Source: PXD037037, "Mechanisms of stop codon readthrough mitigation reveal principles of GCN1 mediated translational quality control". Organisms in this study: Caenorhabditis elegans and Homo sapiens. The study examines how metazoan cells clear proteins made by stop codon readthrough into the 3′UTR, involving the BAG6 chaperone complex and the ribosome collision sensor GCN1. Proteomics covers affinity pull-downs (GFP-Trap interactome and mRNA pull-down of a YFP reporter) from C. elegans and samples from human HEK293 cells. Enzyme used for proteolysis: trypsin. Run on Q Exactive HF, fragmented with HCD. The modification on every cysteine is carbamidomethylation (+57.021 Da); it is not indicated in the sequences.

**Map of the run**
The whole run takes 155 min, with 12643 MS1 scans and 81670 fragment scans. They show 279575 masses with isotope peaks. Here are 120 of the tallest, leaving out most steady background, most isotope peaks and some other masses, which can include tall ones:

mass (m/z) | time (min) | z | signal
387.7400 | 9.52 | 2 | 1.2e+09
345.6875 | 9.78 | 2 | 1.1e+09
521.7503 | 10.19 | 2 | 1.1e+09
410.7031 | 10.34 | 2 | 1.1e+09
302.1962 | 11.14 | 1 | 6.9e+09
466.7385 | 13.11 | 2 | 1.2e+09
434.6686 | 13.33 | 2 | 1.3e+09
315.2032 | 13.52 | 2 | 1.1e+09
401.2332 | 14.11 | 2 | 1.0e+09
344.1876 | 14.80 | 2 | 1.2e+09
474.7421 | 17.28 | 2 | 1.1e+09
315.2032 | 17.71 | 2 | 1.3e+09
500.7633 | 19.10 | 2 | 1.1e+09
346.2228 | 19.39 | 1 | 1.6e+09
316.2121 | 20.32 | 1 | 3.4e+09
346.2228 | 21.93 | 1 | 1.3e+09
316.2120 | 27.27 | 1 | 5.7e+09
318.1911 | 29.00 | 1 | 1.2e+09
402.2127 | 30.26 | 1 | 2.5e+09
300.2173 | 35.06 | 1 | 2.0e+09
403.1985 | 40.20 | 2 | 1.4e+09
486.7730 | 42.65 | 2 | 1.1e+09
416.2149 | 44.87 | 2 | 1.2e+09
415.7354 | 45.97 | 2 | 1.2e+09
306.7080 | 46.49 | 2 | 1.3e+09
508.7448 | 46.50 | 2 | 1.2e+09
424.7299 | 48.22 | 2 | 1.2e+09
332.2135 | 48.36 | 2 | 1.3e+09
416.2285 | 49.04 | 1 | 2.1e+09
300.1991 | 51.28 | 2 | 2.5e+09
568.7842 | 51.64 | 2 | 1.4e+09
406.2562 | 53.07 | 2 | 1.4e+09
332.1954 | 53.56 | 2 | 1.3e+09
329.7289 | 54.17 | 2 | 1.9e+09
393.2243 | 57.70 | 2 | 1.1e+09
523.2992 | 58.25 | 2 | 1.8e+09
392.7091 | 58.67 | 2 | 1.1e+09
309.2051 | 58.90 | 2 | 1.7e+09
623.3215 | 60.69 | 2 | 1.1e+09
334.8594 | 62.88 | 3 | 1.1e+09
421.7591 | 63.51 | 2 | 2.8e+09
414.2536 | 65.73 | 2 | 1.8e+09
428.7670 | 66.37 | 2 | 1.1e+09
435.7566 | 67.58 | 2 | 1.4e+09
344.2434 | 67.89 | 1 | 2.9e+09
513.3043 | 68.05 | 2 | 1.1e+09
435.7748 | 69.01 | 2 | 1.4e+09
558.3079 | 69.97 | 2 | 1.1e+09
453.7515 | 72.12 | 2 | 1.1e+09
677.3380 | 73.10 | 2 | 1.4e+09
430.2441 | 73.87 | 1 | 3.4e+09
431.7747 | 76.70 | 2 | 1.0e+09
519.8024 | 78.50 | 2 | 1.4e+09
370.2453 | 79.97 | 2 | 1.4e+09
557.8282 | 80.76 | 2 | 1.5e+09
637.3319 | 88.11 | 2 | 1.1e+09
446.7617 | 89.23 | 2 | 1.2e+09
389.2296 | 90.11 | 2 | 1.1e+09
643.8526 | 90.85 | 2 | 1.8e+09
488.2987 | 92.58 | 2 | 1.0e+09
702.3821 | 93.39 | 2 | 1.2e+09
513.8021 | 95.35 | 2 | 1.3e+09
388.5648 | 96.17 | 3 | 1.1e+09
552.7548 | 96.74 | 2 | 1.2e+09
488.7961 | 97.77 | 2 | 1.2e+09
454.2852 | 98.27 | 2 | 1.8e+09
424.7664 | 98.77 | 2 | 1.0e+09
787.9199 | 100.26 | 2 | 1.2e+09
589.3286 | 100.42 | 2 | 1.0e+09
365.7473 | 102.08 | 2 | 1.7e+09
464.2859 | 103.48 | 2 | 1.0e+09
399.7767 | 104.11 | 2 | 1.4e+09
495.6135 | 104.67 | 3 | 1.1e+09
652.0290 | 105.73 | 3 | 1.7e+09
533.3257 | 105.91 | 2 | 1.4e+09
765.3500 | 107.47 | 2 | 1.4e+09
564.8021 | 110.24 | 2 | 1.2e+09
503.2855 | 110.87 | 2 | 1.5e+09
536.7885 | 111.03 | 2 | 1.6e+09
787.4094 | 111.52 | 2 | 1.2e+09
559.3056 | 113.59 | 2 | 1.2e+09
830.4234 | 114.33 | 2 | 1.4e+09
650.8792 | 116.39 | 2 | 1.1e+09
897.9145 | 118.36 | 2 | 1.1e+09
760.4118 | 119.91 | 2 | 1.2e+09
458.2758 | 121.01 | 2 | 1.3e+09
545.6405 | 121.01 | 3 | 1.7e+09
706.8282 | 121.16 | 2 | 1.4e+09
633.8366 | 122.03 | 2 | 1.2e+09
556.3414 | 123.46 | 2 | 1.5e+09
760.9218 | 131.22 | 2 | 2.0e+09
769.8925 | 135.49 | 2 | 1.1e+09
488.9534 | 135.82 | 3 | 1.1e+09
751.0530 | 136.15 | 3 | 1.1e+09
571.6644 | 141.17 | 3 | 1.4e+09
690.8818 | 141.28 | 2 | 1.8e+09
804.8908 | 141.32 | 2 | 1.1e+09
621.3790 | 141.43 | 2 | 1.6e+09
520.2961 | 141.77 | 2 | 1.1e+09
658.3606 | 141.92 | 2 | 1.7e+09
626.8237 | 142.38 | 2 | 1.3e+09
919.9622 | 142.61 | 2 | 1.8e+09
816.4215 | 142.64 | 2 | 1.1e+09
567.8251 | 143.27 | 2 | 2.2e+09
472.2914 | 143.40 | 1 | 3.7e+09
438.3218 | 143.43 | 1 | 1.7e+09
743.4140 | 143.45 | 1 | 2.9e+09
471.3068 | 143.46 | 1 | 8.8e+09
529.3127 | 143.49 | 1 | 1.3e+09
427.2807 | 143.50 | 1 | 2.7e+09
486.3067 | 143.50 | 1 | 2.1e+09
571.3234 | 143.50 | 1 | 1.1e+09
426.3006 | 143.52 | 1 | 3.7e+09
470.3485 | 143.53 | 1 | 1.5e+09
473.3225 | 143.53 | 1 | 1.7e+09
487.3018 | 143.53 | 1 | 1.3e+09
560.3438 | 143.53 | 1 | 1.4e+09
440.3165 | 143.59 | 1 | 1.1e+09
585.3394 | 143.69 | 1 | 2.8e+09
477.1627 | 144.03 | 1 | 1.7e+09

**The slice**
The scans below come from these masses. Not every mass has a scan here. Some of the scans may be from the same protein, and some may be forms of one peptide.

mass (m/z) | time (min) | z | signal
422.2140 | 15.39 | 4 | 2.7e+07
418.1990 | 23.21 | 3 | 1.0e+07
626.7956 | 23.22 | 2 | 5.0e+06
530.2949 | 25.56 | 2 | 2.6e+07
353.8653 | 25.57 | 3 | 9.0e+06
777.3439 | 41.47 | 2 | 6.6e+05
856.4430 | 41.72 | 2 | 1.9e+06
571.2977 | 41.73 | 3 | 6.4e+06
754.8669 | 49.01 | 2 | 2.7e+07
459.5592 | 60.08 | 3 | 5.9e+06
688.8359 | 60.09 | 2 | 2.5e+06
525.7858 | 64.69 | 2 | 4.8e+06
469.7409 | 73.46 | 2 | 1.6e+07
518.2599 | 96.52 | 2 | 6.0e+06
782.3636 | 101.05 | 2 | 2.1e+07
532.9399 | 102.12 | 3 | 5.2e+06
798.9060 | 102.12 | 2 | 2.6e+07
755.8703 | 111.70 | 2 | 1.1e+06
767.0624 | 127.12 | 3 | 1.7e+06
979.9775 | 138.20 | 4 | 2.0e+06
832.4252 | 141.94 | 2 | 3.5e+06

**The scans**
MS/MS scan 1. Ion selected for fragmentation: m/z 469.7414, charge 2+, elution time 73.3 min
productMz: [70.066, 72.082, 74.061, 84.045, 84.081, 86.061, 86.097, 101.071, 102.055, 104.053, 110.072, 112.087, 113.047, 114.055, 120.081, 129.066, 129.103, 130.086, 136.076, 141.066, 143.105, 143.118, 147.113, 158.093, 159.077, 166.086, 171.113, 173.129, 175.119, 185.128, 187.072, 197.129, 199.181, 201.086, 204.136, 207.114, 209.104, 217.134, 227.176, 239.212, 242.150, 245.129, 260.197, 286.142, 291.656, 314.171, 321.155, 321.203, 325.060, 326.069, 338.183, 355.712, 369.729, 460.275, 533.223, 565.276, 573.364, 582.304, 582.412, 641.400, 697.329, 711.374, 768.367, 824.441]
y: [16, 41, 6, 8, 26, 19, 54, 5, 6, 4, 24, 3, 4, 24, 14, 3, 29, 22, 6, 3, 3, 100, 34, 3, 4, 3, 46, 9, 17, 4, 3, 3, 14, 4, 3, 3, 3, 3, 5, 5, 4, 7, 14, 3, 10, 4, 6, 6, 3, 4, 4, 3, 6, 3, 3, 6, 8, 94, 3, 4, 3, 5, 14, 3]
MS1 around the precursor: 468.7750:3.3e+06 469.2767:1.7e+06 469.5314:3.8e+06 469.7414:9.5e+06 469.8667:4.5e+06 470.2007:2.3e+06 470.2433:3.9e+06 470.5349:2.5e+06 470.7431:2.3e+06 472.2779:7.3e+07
Leading candidate: AVADPFYR (firm, 98%)
Protein: Eukaryotic translation initiation factor 5 (C37C3.2, Q22918)
Fragment annotation: 143.118 (a_2), 582.304 (y_4), 171.113 (b_2), 72.082 (imm. V), 175.119 (y_1), 70.066 (imm. P), 120.081 (imm. F), 768.367 (y_6), 291.656 (y_4^2+), 245.129 (internal PF), 136.076 (imm. Y), 565.276 (y_4-NH3), 321.155 (y_2-NH3), 338.183 (y_2), 159.077 (internal AD-CO), 242.150 (b_3), 217.134 (internal PF-CO), 697.329 (y_5), 187.072 (internal AD), 286.142 (internal VAD), 158.093 (y_1-NH3), 112.087 (imm. R-NH3)

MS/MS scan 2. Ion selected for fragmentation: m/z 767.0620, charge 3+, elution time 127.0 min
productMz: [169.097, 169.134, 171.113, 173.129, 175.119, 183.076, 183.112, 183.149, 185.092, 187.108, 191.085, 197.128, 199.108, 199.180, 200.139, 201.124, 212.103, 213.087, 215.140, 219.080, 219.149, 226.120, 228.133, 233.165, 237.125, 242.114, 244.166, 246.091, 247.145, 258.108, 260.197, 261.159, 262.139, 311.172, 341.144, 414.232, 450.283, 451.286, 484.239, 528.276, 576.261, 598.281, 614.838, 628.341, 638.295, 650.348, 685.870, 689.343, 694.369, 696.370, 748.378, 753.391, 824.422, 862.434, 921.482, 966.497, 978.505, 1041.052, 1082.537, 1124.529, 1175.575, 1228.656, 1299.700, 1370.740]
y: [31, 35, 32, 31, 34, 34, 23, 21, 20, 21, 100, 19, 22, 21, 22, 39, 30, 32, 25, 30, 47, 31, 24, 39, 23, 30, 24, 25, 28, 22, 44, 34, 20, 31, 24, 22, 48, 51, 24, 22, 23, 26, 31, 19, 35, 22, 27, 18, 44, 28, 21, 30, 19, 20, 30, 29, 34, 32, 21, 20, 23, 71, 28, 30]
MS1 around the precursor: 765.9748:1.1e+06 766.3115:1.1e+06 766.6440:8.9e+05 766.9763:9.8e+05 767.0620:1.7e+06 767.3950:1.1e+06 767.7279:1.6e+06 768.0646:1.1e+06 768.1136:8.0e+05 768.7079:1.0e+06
Leading candidate: M[Oxidation]APGSLENLAAPIDDRALSVDK (tentative, 60%)
Protein: Non-specific lipid-transfer protein-like 2 (daf-22, G5EDP2), if the peptide is right
Fragment annotation: 191.085 (a_2), 1228.656 (y_11), 694.369 (y_20^3+), 1041.052 (y_20^2+), 226.120 (internal APG), 614.838 (y_11^2+), 1370.740 (y_13), 219.080 (b_2), 242.114 (internal PGS), 1299.700 (y_12), 685.870 (y_13^2+), 484.239 (internal PGSLE), 650.348 (y_12^2+), 262.139 (y_2)

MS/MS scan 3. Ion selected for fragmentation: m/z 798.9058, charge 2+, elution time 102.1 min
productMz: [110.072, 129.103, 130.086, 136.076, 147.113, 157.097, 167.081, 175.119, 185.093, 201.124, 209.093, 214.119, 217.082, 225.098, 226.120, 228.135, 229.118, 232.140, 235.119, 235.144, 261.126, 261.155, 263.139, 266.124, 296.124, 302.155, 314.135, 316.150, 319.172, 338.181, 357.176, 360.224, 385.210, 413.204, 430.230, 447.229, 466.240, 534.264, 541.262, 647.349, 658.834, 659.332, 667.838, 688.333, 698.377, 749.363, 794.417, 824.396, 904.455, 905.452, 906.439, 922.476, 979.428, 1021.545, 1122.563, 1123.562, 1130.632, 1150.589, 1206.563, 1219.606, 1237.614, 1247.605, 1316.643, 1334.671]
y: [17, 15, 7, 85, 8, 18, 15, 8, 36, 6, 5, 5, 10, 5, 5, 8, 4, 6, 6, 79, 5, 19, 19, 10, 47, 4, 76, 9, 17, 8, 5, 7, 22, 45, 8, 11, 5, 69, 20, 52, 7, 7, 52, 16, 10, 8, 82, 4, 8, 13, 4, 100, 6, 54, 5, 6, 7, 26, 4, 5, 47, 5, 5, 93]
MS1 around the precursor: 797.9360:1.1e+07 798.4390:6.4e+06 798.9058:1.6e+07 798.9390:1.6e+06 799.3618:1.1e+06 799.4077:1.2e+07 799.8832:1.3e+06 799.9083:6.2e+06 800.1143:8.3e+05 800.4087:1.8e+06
Leading candidate: VYPSEVQFISQSGR (firm, 99%)
Protein: Up-regulated in Daf-2 domain-containing protein (pud-4, M1ZJ62)
Fragment annotation: 922.476 (y_8), 1334.671 (y_12), 136.076 (imm. Y), 794.417 (y_7), 235.144 (a_2), 314.135 (internal PSE), 534.264 (y_5), 1021.545 (y_9), 647.349 (y_6), 667.838 (y_12^2+), 296.124 (internal PSE-H2O), 1237.614 (y_11), 413.204 (internal PSEV), 185.093 (internal PS), 1150.589 (b_10), 541.262 (internal PSEVQ), 263.139 (b_2), 157.097 (internal PS-CO), 319.172 (y_3), 688.333 (internal PSEVQF), 167.081 (internal PS-H2O), 905.452 (y_8-NH3), 447.229 (b_4), 217.082 (internal SE), 316.150 (internal SEV), 228.135 (internal VQ), 749.363 (y_13^2+), 175.119 (y_1), 659.332 (y_12-NH3^2+), 658.834 (y_12-H2O^2+), 232.140 (y_2), 201.124 (internal IS), 357.176 (internal EVQ), 1219.606 (y_11-H2O), 261.126 (internal YP), 229.118 (internal EV)

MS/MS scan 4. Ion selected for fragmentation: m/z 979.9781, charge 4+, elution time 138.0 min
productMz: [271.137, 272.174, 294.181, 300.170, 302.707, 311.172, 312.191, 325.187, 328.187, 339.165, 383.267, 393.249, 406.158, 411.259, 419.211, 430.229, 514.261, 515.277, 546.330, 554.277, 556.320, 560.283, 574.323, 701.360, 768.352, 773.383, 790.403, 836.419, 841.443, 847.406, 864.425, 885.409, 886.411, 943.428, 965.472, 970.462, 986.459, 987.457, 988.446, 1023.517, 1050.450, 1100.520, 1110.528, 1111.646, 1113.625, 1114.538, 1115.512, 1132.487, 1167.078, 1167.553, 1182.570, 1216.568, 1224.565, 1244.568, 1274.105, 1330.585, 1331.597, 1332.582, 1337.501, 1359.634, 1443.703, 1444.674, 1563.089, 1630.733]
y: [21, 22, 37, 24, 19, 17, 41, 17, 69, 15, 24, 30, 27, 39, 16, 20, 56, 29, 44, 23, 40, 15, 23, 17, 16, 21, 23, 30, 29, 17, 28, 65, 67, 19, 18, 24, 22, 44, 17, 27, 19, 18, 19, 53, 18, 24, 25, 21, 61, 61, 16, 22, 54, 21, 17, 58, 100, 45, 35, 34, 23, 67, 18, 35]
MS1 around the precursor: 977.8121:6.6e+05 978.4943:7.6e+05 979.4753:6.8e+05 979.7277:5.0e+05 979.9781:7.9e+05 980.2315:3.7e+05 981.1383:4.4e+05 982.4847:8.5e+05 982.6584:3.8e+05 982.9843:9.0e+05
Leading candidate: LVIM[Oxidation]GGNYYAVGNVDGGSSAEYNFHGDPEAASIVLRR picked at isotope +2 (good, 90%)
Protein: Nucleoside hydrolase (Y43F8C.13, Q9XWN7)
Fragment annotation: 1444.674 (y_28^2+), 1167.078 (y_22^2+), 1224.565 (y_23^2+), 1111.646 (y_10), 556.320 (y_10^2+), 1359.634 (y_26^2+), 841.443 (y_15^2+), 864.425 (b_8), 272.174 (y_7^3+), 847.406 (b_8-NH3), 1274.105 (y_24^2+), 701.360 (b_7)

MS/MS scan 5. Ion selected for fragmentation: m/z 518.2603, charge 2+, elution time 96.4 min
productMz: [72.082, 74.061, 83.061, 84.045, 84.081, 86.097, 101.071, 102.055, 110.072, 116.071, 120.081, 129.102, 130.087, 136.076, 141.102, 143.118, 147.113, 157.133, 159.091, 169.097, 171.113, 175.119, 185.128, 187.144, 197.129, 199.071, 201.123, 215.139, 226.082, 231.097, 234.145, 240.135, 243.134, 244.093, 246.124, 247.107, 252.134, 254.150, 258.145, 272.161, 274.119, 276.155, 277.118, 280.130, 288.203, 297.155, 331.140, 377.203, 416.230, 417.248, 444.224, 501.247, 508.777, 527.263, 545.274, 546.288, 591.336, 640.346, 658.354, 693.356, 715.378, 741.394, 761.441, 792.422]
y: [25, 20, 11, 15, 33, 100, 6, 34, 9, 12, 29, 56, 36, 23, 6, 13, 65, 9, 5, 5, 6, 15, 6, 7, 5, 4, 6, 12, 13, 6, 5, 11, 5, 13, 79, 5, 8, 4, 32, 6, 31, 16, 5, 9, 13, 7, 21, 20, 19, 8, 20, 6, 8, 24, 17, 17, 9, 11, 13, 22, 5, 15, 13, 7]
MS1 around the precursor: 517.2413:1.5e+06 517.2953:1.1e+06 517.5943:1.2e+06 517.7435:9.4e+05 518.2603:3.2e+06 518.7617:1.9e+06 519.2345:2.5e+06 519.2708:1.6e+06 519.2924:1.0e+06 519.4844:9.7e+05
Leading candidate: ENVFEELR (firm, 99%)
Protein: Chromatin-remodeling complex ATPase chain isw-1 (isw-1, P41877)
Fragment annotation: 86.097 (imm. L/I), 102.055 (a_1), 120.081 (imm. F), 72.082 (imm. V), 693.356 (y_5), 546.288 (y_4), 175.119 (y_1), 84.045 (imm. E-H2O), 288.203 (y_2), 244.093 (b_2), 226.082 (b_2-H2O), 417.248 (y_3), 792.422 (y_6)

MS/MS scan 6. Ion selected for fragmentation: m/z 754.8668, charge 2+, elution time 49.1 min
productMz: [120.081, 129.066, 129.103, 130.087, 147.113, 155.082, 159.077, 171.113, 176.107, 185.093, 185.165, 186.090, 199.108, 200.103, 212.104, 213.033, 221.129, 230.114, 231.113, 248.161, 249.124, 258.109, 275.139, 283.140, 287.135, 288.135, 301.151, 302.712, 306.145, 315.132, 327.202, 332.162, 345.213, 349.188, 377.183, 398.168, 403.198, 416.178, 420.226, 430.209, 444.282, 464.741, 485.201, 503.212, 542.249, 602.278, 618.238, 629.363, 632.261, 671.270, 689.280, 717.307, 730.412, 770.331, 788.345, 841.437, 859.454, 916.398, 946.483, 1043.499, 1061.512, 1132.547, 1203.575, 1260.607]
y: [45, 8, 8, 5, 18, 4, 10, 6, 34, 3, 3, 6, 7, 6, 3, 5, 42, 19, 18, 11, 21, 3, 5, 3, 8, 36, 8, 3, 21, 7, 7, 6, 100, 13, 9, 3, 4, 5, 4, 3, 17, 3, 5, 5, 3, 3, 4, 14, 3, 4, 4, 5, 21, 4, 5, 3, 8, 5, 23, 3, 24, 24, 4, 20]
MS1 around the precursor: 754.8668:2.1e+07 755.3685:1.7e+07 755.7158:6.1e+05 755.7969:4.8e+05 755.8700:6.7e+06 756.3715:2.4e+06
Leading candidate: FTGAADSETGQVPTK (firm, 99%)
Protein: TAil-Anchored Protein (taap-1, Q21525)
Fragment annotation: 345.213 (y_3), 120.081 (imm. F), 221.129 (a_2), 288.135 (b_3-H2O), 1061.512 (y_10), 1132.547 (y_11), 946.483 (y_9), 306.145 (b_3), 249.124 (b_2), 730.412 (y_7), 1260.607 (y_13), 230.114 (internal TGA), 147.113 (y_1), 231.113 (b_2-H2O), 444.282 (y_4), 629.363 (y_6), 349.188 (a_4), 248.161 (y_2), 159.077 (internal TG), 377.183 (b_4), 859.454 (y_8), 129.066 (internal GA), 129.103 (y_1-H2O), 301.151 (internal TGAA), 287.135 (internal TGQ), 327.202 (y_3-H2O), 199.108 (internal PT), 315.132 (internal GAAD), 186.090 (internal GQ), 200.103 (internal GAA), 171.113 (internal PT-CO), 416.178 (internal ETGQ), 130.087 (y_1-NH3), 1043.499 (y_10-H2O), 430.209 (b_5-H2O), 212.104 (internal TGA-H2O), 464.741 (y_9-H2O^2+), 841.437 (y_8-H2O), 258.109 (internal AAD)

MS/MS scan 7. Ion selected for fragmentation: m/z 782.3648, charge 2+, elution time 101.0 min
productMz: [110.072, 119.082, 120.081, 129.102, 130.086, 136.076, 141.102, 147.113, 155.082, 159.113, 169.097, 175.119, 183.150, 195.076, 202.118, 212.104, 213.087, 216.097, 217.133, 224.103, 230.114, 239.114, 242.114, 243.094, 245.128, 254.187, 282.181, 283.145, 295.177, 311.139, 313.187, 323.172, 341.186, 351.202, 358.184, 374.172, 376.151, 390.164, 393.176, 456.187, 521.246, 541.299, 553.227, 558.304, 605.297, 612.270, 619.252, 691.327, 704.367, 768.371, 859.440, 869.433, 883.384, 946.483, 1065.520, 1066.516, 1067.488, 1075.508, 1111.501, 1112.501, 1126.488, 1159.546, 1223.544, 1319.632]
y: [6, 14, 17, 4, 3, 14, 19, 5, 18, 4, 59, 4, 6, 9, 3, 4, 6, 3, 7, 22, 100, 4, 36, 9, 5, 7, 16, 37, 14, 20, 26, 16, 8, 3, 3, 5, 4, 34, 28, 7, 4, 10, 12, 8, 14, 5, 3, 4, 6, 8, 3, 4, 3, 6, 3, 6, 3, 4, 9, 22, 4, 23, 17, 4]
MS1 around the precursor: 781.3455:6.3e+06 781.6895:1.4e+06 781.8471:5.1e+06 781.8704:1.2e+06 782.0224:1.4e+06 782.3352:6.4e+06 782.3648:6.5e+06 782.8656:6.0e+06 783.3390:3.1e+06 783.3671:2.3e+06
Leading candidate: PGSVPGWDYPDM[Oxidation]VK (good, 90%); else PGSVPGWDYP[Oxidation]DMVK (speculative, 5%)
Protein: Non-specific lipid-transfer protein-like 2 (daf-22, G5EDP2)
Fragment annotation (top candidate): 242.114 (b_3), 313.187 (a_4), 1159.546 (y_10-CH4SO), 224.103 (b_3-H2O), 155.082 (b_2), 1223.544 (y_10), 323.172 (b_4-H2O), 605.297 (y_5), 136.076 (imm. Y), 541.299 (y_5-CH4SO), 341.186 (b_4), 456.187 (internal PGWD), 704.367 (y_6-CH4SO), 612.270 (y_10^2+), 147.113 (y_1), 129.102 (y_1-H2O), 1126.488 (y_9), 376.151 (internal DYP), 619.252 (internal PGWDY), 883.384 (y_7), 130.086 (y_1-NH3)

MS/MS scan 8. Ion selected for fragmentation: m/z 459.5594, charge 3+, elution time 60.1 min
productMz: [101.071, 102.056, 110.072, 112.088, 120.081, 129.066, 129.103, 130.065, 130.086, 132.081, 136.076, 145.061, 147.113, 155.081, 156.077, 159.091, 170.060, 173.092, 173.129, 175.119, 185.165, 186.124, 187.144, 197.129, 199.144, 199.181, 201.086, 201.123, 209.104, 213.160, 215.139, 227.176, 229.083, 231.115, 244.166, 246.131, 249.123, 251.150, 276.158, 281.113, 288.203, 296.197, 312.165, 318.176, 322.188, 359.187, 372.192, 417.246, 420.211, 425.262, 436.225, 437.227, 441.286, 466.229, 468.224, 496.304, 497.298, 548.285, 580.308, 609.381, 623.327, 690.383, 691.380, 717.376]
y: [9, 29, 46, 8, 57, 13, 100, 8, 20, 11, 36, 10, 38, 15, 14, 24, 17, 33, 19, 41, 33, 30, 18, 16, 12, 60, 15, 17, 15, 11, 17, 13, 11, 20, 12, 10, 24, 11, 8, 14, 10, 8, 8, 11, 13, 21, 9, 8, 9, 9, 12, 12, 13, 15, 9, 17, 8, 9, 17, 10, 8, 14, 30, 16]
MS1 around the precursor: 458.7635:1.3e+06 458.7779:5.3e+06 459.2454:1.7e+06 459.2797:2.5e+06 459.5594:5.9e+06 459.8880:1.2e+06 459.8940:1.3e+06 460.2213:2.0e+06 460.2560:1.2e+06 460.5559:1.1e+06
Leading candidate: WLHAATSGSGKFD (good, 90%)
Protein: Nucleoside hydrolase (Y43F8C.13, Q9XWN7)
Fragment annotation: 120.081 (imm. F), 110.072 (imm. H), 159.091 (imm. W), 466.229 (y_4), 281.113 (y_2), 437.227 (b_3)

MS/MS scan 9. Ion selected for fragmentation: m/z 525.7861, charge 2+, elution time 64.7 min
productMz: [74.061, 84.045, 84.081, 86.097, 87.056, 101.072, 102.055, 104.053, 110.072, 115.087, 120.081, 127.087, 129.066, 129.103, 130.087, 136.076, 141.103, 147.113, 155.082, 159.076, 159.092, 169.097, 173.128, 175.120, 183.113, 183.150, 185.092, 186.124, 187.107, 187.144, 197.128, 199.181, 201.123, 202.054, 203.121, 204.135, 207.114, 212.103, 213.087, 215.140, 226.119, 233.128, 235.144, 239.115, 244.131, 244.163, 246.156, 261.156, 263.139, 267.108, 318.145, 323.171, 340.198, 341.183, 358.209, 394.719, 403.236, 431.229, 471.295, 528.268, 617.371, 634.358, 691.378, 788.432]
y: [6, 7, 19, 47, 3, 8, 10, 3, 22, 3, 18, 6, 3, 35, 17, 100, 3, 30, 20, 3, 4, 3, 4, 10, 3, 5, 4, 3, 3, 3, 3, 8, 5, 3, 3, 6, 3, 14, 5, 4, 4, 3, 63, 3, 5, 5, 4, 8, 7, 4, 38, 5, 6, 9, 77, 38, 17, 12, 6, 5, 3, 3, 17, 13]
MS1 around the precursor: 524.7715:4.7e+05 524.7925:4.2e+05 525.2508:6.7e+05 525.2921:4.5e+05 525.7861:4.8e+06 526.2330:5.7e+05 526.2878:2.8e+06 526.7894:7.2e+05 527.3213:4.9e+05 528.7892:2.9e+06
Leading candidate: YVPGYIPNK (firm, 99%)
Protein: Aspartic protease 3 (asp-3, P55956)
Fragment annotation: 136.076 (imm. Y), 358.209 (y_3), 235.144 (a_2), 86.097 (imm. L/I), 394.719 (y_7^2+), 318.145 (internal PGY), 129.103 (y_1-H2O), 147.113 (y_1), 155.082 (internal PG), 84.081 (imm. K-NH3), 691.378 (y_6), 130.087 (y_1-NH3), 212.103 (internal PN), 788.432 (y_7), 431.229 (internal PGYI), 341.183 (y_3-NH3), 261.156 (y_2), 263.139 (b_2), 340.198 (y_3-H2O), 127.087 (internal PG-CO), 471.295 (y_4), 244.131 (y_2-NH3), 87.056 (imm. N), 634.358 (y_5), 197.128 (internal VP)

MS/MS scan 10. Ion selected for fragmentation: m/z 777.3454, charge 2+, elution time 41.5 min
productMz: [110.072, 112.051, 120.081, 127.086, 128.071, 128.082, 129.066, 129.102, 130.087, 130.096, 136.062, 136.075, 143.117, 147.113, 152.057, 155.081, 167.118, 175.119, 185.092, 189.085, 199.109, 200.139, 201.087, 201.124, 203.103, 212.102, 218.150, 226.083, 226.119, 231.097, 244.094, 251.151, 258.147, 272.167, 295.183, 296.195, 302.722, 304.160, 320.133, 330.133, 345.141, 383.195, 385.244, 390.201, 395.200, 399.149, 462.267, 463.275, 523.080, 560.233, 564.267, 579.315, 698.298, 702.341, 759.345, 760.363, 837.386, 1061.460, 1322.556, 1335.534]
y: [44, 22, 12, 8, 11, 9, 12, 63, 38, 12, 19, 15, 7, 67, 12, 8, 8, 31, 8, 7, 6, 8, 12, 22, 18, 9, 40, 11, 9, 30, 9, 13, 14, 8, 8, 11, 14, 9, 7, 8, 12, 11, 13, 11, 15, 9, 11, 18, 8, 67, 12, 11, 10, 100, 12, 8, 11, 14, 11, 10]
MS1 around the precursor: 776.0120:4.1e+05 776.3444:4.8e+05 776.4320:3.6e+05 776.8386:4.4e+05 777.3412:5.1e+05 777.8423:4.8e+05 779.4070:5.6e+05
Leading candidate: TENFSHCLSSGDAK picked at isotope +1 (firm, 99%)
Protein: Chromatin-remodeling complex ATPase chain isw-1 (isw-1, P41877)
Fragment annotation: 147.113 (y_1), 129.102 (y_1-H2O), 110.072 (imm. H), 218.150 (y_2), 130.087 (y_1-NH3), 231.097 (b_2), 201.124 (y_2-NH3), 203.103 (a_2), 1061.460 (y_10), 564.267 (y_6), 120.081 (imm. F), 345.141 (b_3), 837.386 (y_8), 1322.556 (y_12), 390.201 (y_4), 698.298 (b_6-H2O), 1335.534 (b_12), 244.094 (internal GDA), 200.139 (y_2-H2O)

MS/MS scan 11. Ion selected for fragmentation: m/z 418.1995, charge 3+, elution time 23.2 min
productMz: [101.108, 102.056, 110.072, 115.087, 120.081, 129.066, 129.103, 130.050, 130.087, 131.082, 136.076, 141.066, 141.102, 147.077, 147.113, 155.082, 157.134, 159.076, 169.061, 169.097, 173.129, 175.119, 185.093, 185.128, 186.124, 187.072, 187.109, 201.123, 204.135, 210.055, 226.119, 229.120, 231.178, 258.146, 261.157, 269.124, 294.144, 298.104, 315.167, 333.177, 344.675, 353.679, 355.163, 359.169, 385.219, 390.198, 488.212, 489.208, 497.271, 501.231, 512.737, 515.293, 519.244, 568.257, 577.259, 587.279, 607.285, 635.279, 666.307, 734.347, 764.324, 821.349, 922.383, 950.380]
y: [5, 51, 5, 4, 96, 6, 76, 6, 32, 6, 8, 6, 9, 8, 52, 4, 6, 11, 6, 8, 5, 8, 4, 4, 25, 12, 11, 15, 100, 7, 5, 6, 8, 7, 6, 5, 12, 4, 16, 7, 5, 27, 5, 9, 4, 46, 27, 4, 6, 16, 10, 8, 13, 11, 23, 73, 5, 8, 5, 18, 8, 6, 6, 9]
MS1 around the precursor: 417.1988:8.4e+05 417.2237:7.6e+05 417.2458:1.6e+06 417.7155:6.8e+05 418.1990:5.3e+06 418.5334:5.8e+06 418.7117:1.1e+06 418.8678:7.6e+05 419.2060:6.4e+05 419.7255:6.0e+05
Leading candidate: VERSDFEGEGK (firm, 99%)
Protein: Nucleoside hydrolase (Y43F8C.13, Q9XWN7)
Fragment annotation: 204.135 (y_2), 120.081 (imm. F), 129.103 (y_1-H2O), 587.279 (b_5), 147.113 (y_1), 102.056 (imm. E), 390.198 (y_4), 130.087 (y_1-NH3), 488.212 (internal ERSD), 186.124 (y_2-H2O), 577.259 (y_10^2+), 734.347 (b_6), 315.167 (y_3-H2O), 501.231 (y_5-H2O), 201.123 (a_2), 519.244 (y_5), 294.144 (b_5^2+), 187.072 (internal EG), 568.257 (y_10-H2O^2+), 187.109 (y_2-NH3), 159.076 (internal EG-CO), 512.737 (y_9^2+), 359.169 (internal RSD), 333.177 (y_3), 169.061 (internal EG-H2O), 229.120 (b_2), 101.108 (imm. K), 666.307 (y_6), 385.219 (b_3)

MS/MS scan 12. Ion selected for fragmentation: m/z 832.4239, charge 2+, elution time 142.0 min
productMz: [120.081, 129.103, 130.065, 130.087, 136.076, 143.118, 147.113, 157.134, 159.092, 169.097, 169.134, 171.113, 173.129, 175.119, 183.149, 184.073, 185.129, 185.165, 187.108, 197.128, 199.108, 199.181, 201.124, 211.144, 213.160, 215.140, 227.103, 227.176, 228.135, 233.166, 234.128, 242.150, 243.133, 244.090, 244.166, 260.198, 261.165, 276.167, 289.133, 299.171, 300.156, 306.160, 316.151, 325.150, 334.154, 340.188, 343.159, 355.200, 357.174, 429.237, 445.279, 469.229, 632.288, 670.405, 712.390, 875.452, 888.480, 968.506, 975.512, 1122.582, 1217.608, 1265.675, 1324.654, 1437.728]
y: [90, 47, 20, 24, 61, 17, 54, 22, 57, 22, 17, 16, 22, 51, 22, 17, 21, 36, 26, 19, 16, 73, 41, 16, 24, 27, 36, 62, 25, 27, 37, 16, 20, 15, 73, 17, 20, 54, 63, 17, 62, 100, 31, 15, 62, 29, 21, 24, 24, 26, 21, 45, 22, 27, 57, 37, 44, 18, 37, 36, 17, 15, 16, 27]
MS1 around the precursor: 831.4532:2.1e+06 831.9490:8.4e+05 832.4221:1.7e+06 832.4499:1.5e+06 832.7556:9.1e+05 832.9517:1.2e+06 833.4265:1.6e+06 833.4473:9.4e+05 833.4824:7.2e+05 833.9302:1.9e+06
Leading candidate: WFIENVYPELEPK (firm, 99%)
Protein: Probable N-acetylgalactosaminyltransferase 8 (gly-8, O45293)
Fragment annotation: 306.160 (a_2), 120.081 (imm. F), 244.166 (y_2), 334.154 (b_2), 136.076 (imm. Y), 159.092 (imm. W), 712.390 (y_6), 147.113 (y_1), 129.103 (y_1-H2O), 469.229 (internal PELE), 875.452 (y_7), 340.188 (internal PEL), 357.174 (internal IEN), 130.087 (y_1-NH3), 355.200 (y_3-H2O), 343.159 (internal ENV), 1217.608 (y_10), 325.150 (internal ENV-H2O)

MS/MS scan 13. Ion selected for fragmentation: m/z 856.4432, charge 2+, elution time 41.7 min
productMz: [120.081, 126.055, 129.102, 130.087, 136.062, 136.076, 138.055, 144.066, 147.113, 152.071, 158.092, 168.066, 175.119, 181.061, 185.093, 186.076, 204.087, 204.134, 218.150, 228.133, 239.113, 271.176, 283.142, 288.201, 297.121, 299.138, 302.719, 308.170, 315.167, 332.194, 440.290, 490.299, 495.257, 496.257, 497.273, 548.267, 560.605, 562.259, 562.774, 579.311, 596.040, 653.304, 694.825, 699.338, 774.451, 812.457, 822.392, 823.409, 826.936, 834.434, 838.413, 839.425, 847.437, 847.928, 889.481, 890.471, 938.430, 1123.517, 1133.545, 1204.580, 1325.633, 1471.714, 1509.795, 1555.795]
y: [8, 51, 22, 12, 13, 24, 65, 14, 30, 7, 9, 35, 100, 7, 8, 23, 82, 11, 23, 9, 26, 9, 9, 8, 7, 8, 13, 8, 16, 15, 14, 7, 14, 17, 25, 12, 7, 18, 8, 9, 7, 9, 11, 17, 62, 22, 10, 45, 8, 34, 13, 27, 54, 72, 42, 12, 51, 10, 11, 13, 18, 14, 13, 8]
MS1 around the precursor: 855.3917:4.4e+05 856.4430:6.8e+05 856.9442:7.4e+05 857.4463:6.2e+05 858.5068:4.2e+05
Leading candidate: HTLRAEDDGQVTTIR (firm, 99%)
Protein: Up-regulated in Daf-2 domain-containing protein (pud-4, M1ZJ62)
Fragment annotation: 175.119 (y_1), 847.928 (prec-NH3^2+), 774.451 (y_7), 847.437 (prec-H2O^2+), 938.430 (b_8), 823.409 (b_7), 889.481 (y_8), 239.113 (b_2), 562.259 (b_10^2+), 1204.580 (y_11), 1133.545 (y_10), 1123.517 (b_10), 653.304 (b_12-H2O^2+), 271.176 (y_2-NH3), 158.092 (y_1-NH3), 288.201 (y_2), 490.299 (y_4)

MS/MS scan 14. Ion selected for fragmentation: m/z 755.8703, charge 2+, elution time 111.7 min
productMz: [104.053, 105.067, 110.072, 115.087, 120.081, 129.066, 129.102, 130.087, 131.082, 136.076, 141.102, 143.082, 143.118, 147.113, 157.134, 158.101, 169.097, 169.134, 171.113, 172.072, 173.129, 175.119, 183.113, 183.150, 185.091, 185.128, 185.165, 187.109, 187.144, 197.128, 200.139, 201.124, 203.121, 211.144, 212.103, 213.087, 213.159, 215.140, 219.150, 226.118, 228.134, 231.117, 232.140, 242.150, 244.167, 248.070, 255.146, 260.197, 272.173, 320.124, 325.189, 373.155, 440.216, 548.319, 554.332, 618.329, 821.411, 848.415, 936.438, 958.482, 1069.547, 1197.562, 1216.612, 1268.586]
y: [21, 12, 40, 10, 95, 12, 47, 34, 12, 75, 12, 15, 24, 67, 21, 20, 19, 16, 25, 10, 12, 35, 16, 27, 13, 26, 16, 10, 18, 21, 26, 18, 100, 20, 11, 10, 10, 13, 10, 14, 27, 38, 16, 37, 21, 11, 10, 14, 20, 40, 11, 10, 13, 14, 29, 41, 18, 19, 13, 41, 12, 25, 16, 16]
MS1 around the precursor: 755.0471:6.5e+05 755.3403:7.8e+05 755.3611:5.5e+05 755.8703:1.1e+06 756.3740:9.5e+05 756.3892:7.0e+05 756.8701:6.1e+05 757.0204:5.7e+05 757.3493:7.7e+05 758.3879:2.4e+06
Leading candidate: MVFGDLTEPM[Oxidation]QVK (good, 90%)
Protein: Probable N-acetylgalactosaminyltransferase 8 (gly-8, O45293)
Fragment annotation: 203.121 (a_2), 120.081 (imm. F), 147.113 (y_1), 129.102 (y_1-H2O), 618.329 (y_5), 320.124 (internal FGD), 231.117 (b_2), 130.087 (y_1-NH3), 554.332 (y_5-CH4SO), 104.053 (imm. M), 848.415 (y_7), 1069.547 (y_10-CH4SO), 373.155 (internal PM[Oxidation]Q)

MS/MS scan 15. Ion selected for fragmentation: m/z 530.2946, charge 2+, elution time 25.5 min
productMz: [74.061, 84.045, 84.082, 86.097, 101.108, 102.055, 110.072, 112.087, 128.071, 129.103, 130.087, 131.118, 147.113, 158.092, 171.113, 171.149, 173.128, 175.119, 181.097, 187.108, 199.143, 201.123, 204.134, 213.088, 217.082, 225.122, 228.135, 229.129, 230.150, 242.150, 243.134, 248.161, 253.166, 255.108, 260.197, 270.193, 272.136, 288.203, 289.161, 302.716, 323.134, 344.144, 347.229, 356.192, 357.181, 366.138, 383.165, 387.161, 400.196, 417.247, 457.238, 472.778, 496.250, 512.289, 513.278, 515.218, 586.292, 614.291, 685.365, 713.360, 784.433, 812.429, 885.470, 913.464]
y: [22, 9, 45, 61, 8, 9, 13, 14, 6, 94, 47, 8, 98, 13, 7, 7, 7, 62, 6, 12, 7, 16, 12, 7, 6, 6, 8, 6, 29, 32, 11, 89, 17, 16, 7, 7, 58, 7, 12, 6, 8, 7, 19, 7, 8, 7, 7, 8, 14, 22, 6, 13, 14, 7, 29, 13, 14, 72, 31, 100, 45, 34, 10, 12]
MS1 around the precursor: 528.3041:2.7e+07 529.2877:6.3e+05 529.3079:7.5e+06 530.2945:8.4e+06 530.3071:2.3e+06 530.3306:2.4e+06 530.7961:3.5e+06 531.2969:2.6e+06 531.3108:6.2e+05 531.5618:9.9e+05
Leading candidate: DRDAGVVVTK (firm, 99%)
Protein: TAil-Anchored Protein (taap-1, Q21525)
Fragment annotation: 713.360 (b_7), 147.113 (y_1), 129.103 (y_1-H2O), 248.161 (y_2), 614.291 (b_6), 272.136 (b_2), 130.087 (y_1-NH3), 784.433 (a_8), 84.082 (imm. K-NH3), 812.429 (b_8), 685.365 (a_7), 230.150 (y_2-H2O), 74.061 (imm. T), 347.229 (y_3), 255.108 (b_2-NH3), 201.123 (internal VT), 112.087 (imm. R-NH3), 586.292 (a_6), 400.196 (internal RDAG), 472.778 (y_9^2+), 515.218 (b_5), 913.464 (b_9), 101.108 (imm. K), 228.135 (internal AGV), 387.161 (b_3), 357.181 (b_7^2+), 199.143 (internal VV), 173.128 (internal VT-CO), 171.149 (internal VV-CO), 457.238 (b_9^2+)

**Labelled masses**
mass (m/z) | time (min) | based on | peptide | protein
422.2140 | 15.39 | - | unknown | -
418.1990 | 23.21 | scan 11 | VERSDFEGEGK | Y43F8C.13
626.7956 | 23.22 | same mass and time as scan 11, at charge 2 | VERSDFEGEGK | Y43F8C.13
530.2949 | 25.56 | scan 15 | DRDAGVVVTK | taap-1
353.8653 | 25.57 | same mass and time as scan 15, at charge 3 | DRDAGVVVTK | taap-1
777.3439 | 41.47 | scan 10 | TENFSHCLSSGDAK picked at isotope +1 | isw-1
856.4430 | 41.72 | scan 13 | HTLRAEDDGQVTTIR | pud-4
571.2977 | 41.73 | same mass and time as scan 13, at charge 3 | HTLRAEDDGQVTTIR | pud-4
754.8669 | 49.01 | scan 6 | FTGAADSETGQVPTK | taap-1
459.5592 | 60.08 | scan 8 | WLHAATSGSGKFD | Y43F8C.13
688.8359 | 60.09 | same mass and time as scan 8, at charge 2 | WLHAATSGSGKFD | Y43F8C.13
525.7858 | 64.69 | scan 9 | YVPGYIPNK | asp-3
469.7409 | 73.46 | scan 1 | AVADPFYR | C37C3.2
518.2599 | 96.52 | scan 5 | ENVFEELR | isw-1
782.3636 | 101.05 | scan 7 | PGSVPGWDYPDM[Oxidation]VK (site uncertain) | daf-22
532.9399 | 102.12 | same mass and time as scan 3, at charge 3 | VYPSEVQFISQSGR | pud-4
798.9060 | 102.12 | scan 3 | VYPSEVQFISQSGR | pud-4
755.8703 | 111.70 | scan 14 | MVFGDLTEPM[Oxidation]QVK | gly-8
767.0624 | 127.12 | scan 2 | M[Oxidation]APGSLENLAAPIDDRALSVDK (uncertain) | daf-22, if the peptide is right
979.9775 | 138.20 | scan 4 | LVIM[Oxidation]GGNYYAVGNVDGGSSAEYNFHGDPEAASIVLRR picked at isotope +2 | Y43F8C.13
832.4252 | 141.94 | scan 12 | WFIENVYPELEPK | gly-8

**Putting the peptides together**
- Scans 3 and 13: 2 peptides of Up-regulated in Daf-2 domain-containing protein (pud-4, M1ZJ62). These scans cover residues 119-147 of its 162 residues.
- Scans 4, 8 and 11: 3 peptides of Nucleoside hydrolase (Y43F8C.13, Q9XWN7). These scans cover residues 102-112, 156-192 and 326-338 of its 338 residues.
- Scans 5 and 10: 2 peptides of Chromatin-remodeling complex ATPase chain isw-1 (isw-1, P41877). These scans cover residues 56-69 and 923-930 of its 1009 residues.
- Scans 6 and 15: 2 peptides of TAil-Anchored Protein (taap-1, Q21525). These scans cover residues 73-87 and 151-160 of its 161 residues.
- Scans 12 and 14: 2 peptides of Probable N-acetylgalactosaminyltransferase 8 (gly-8, O45293). These scans cover residues 382-394 and 404-416 of its 421 residues.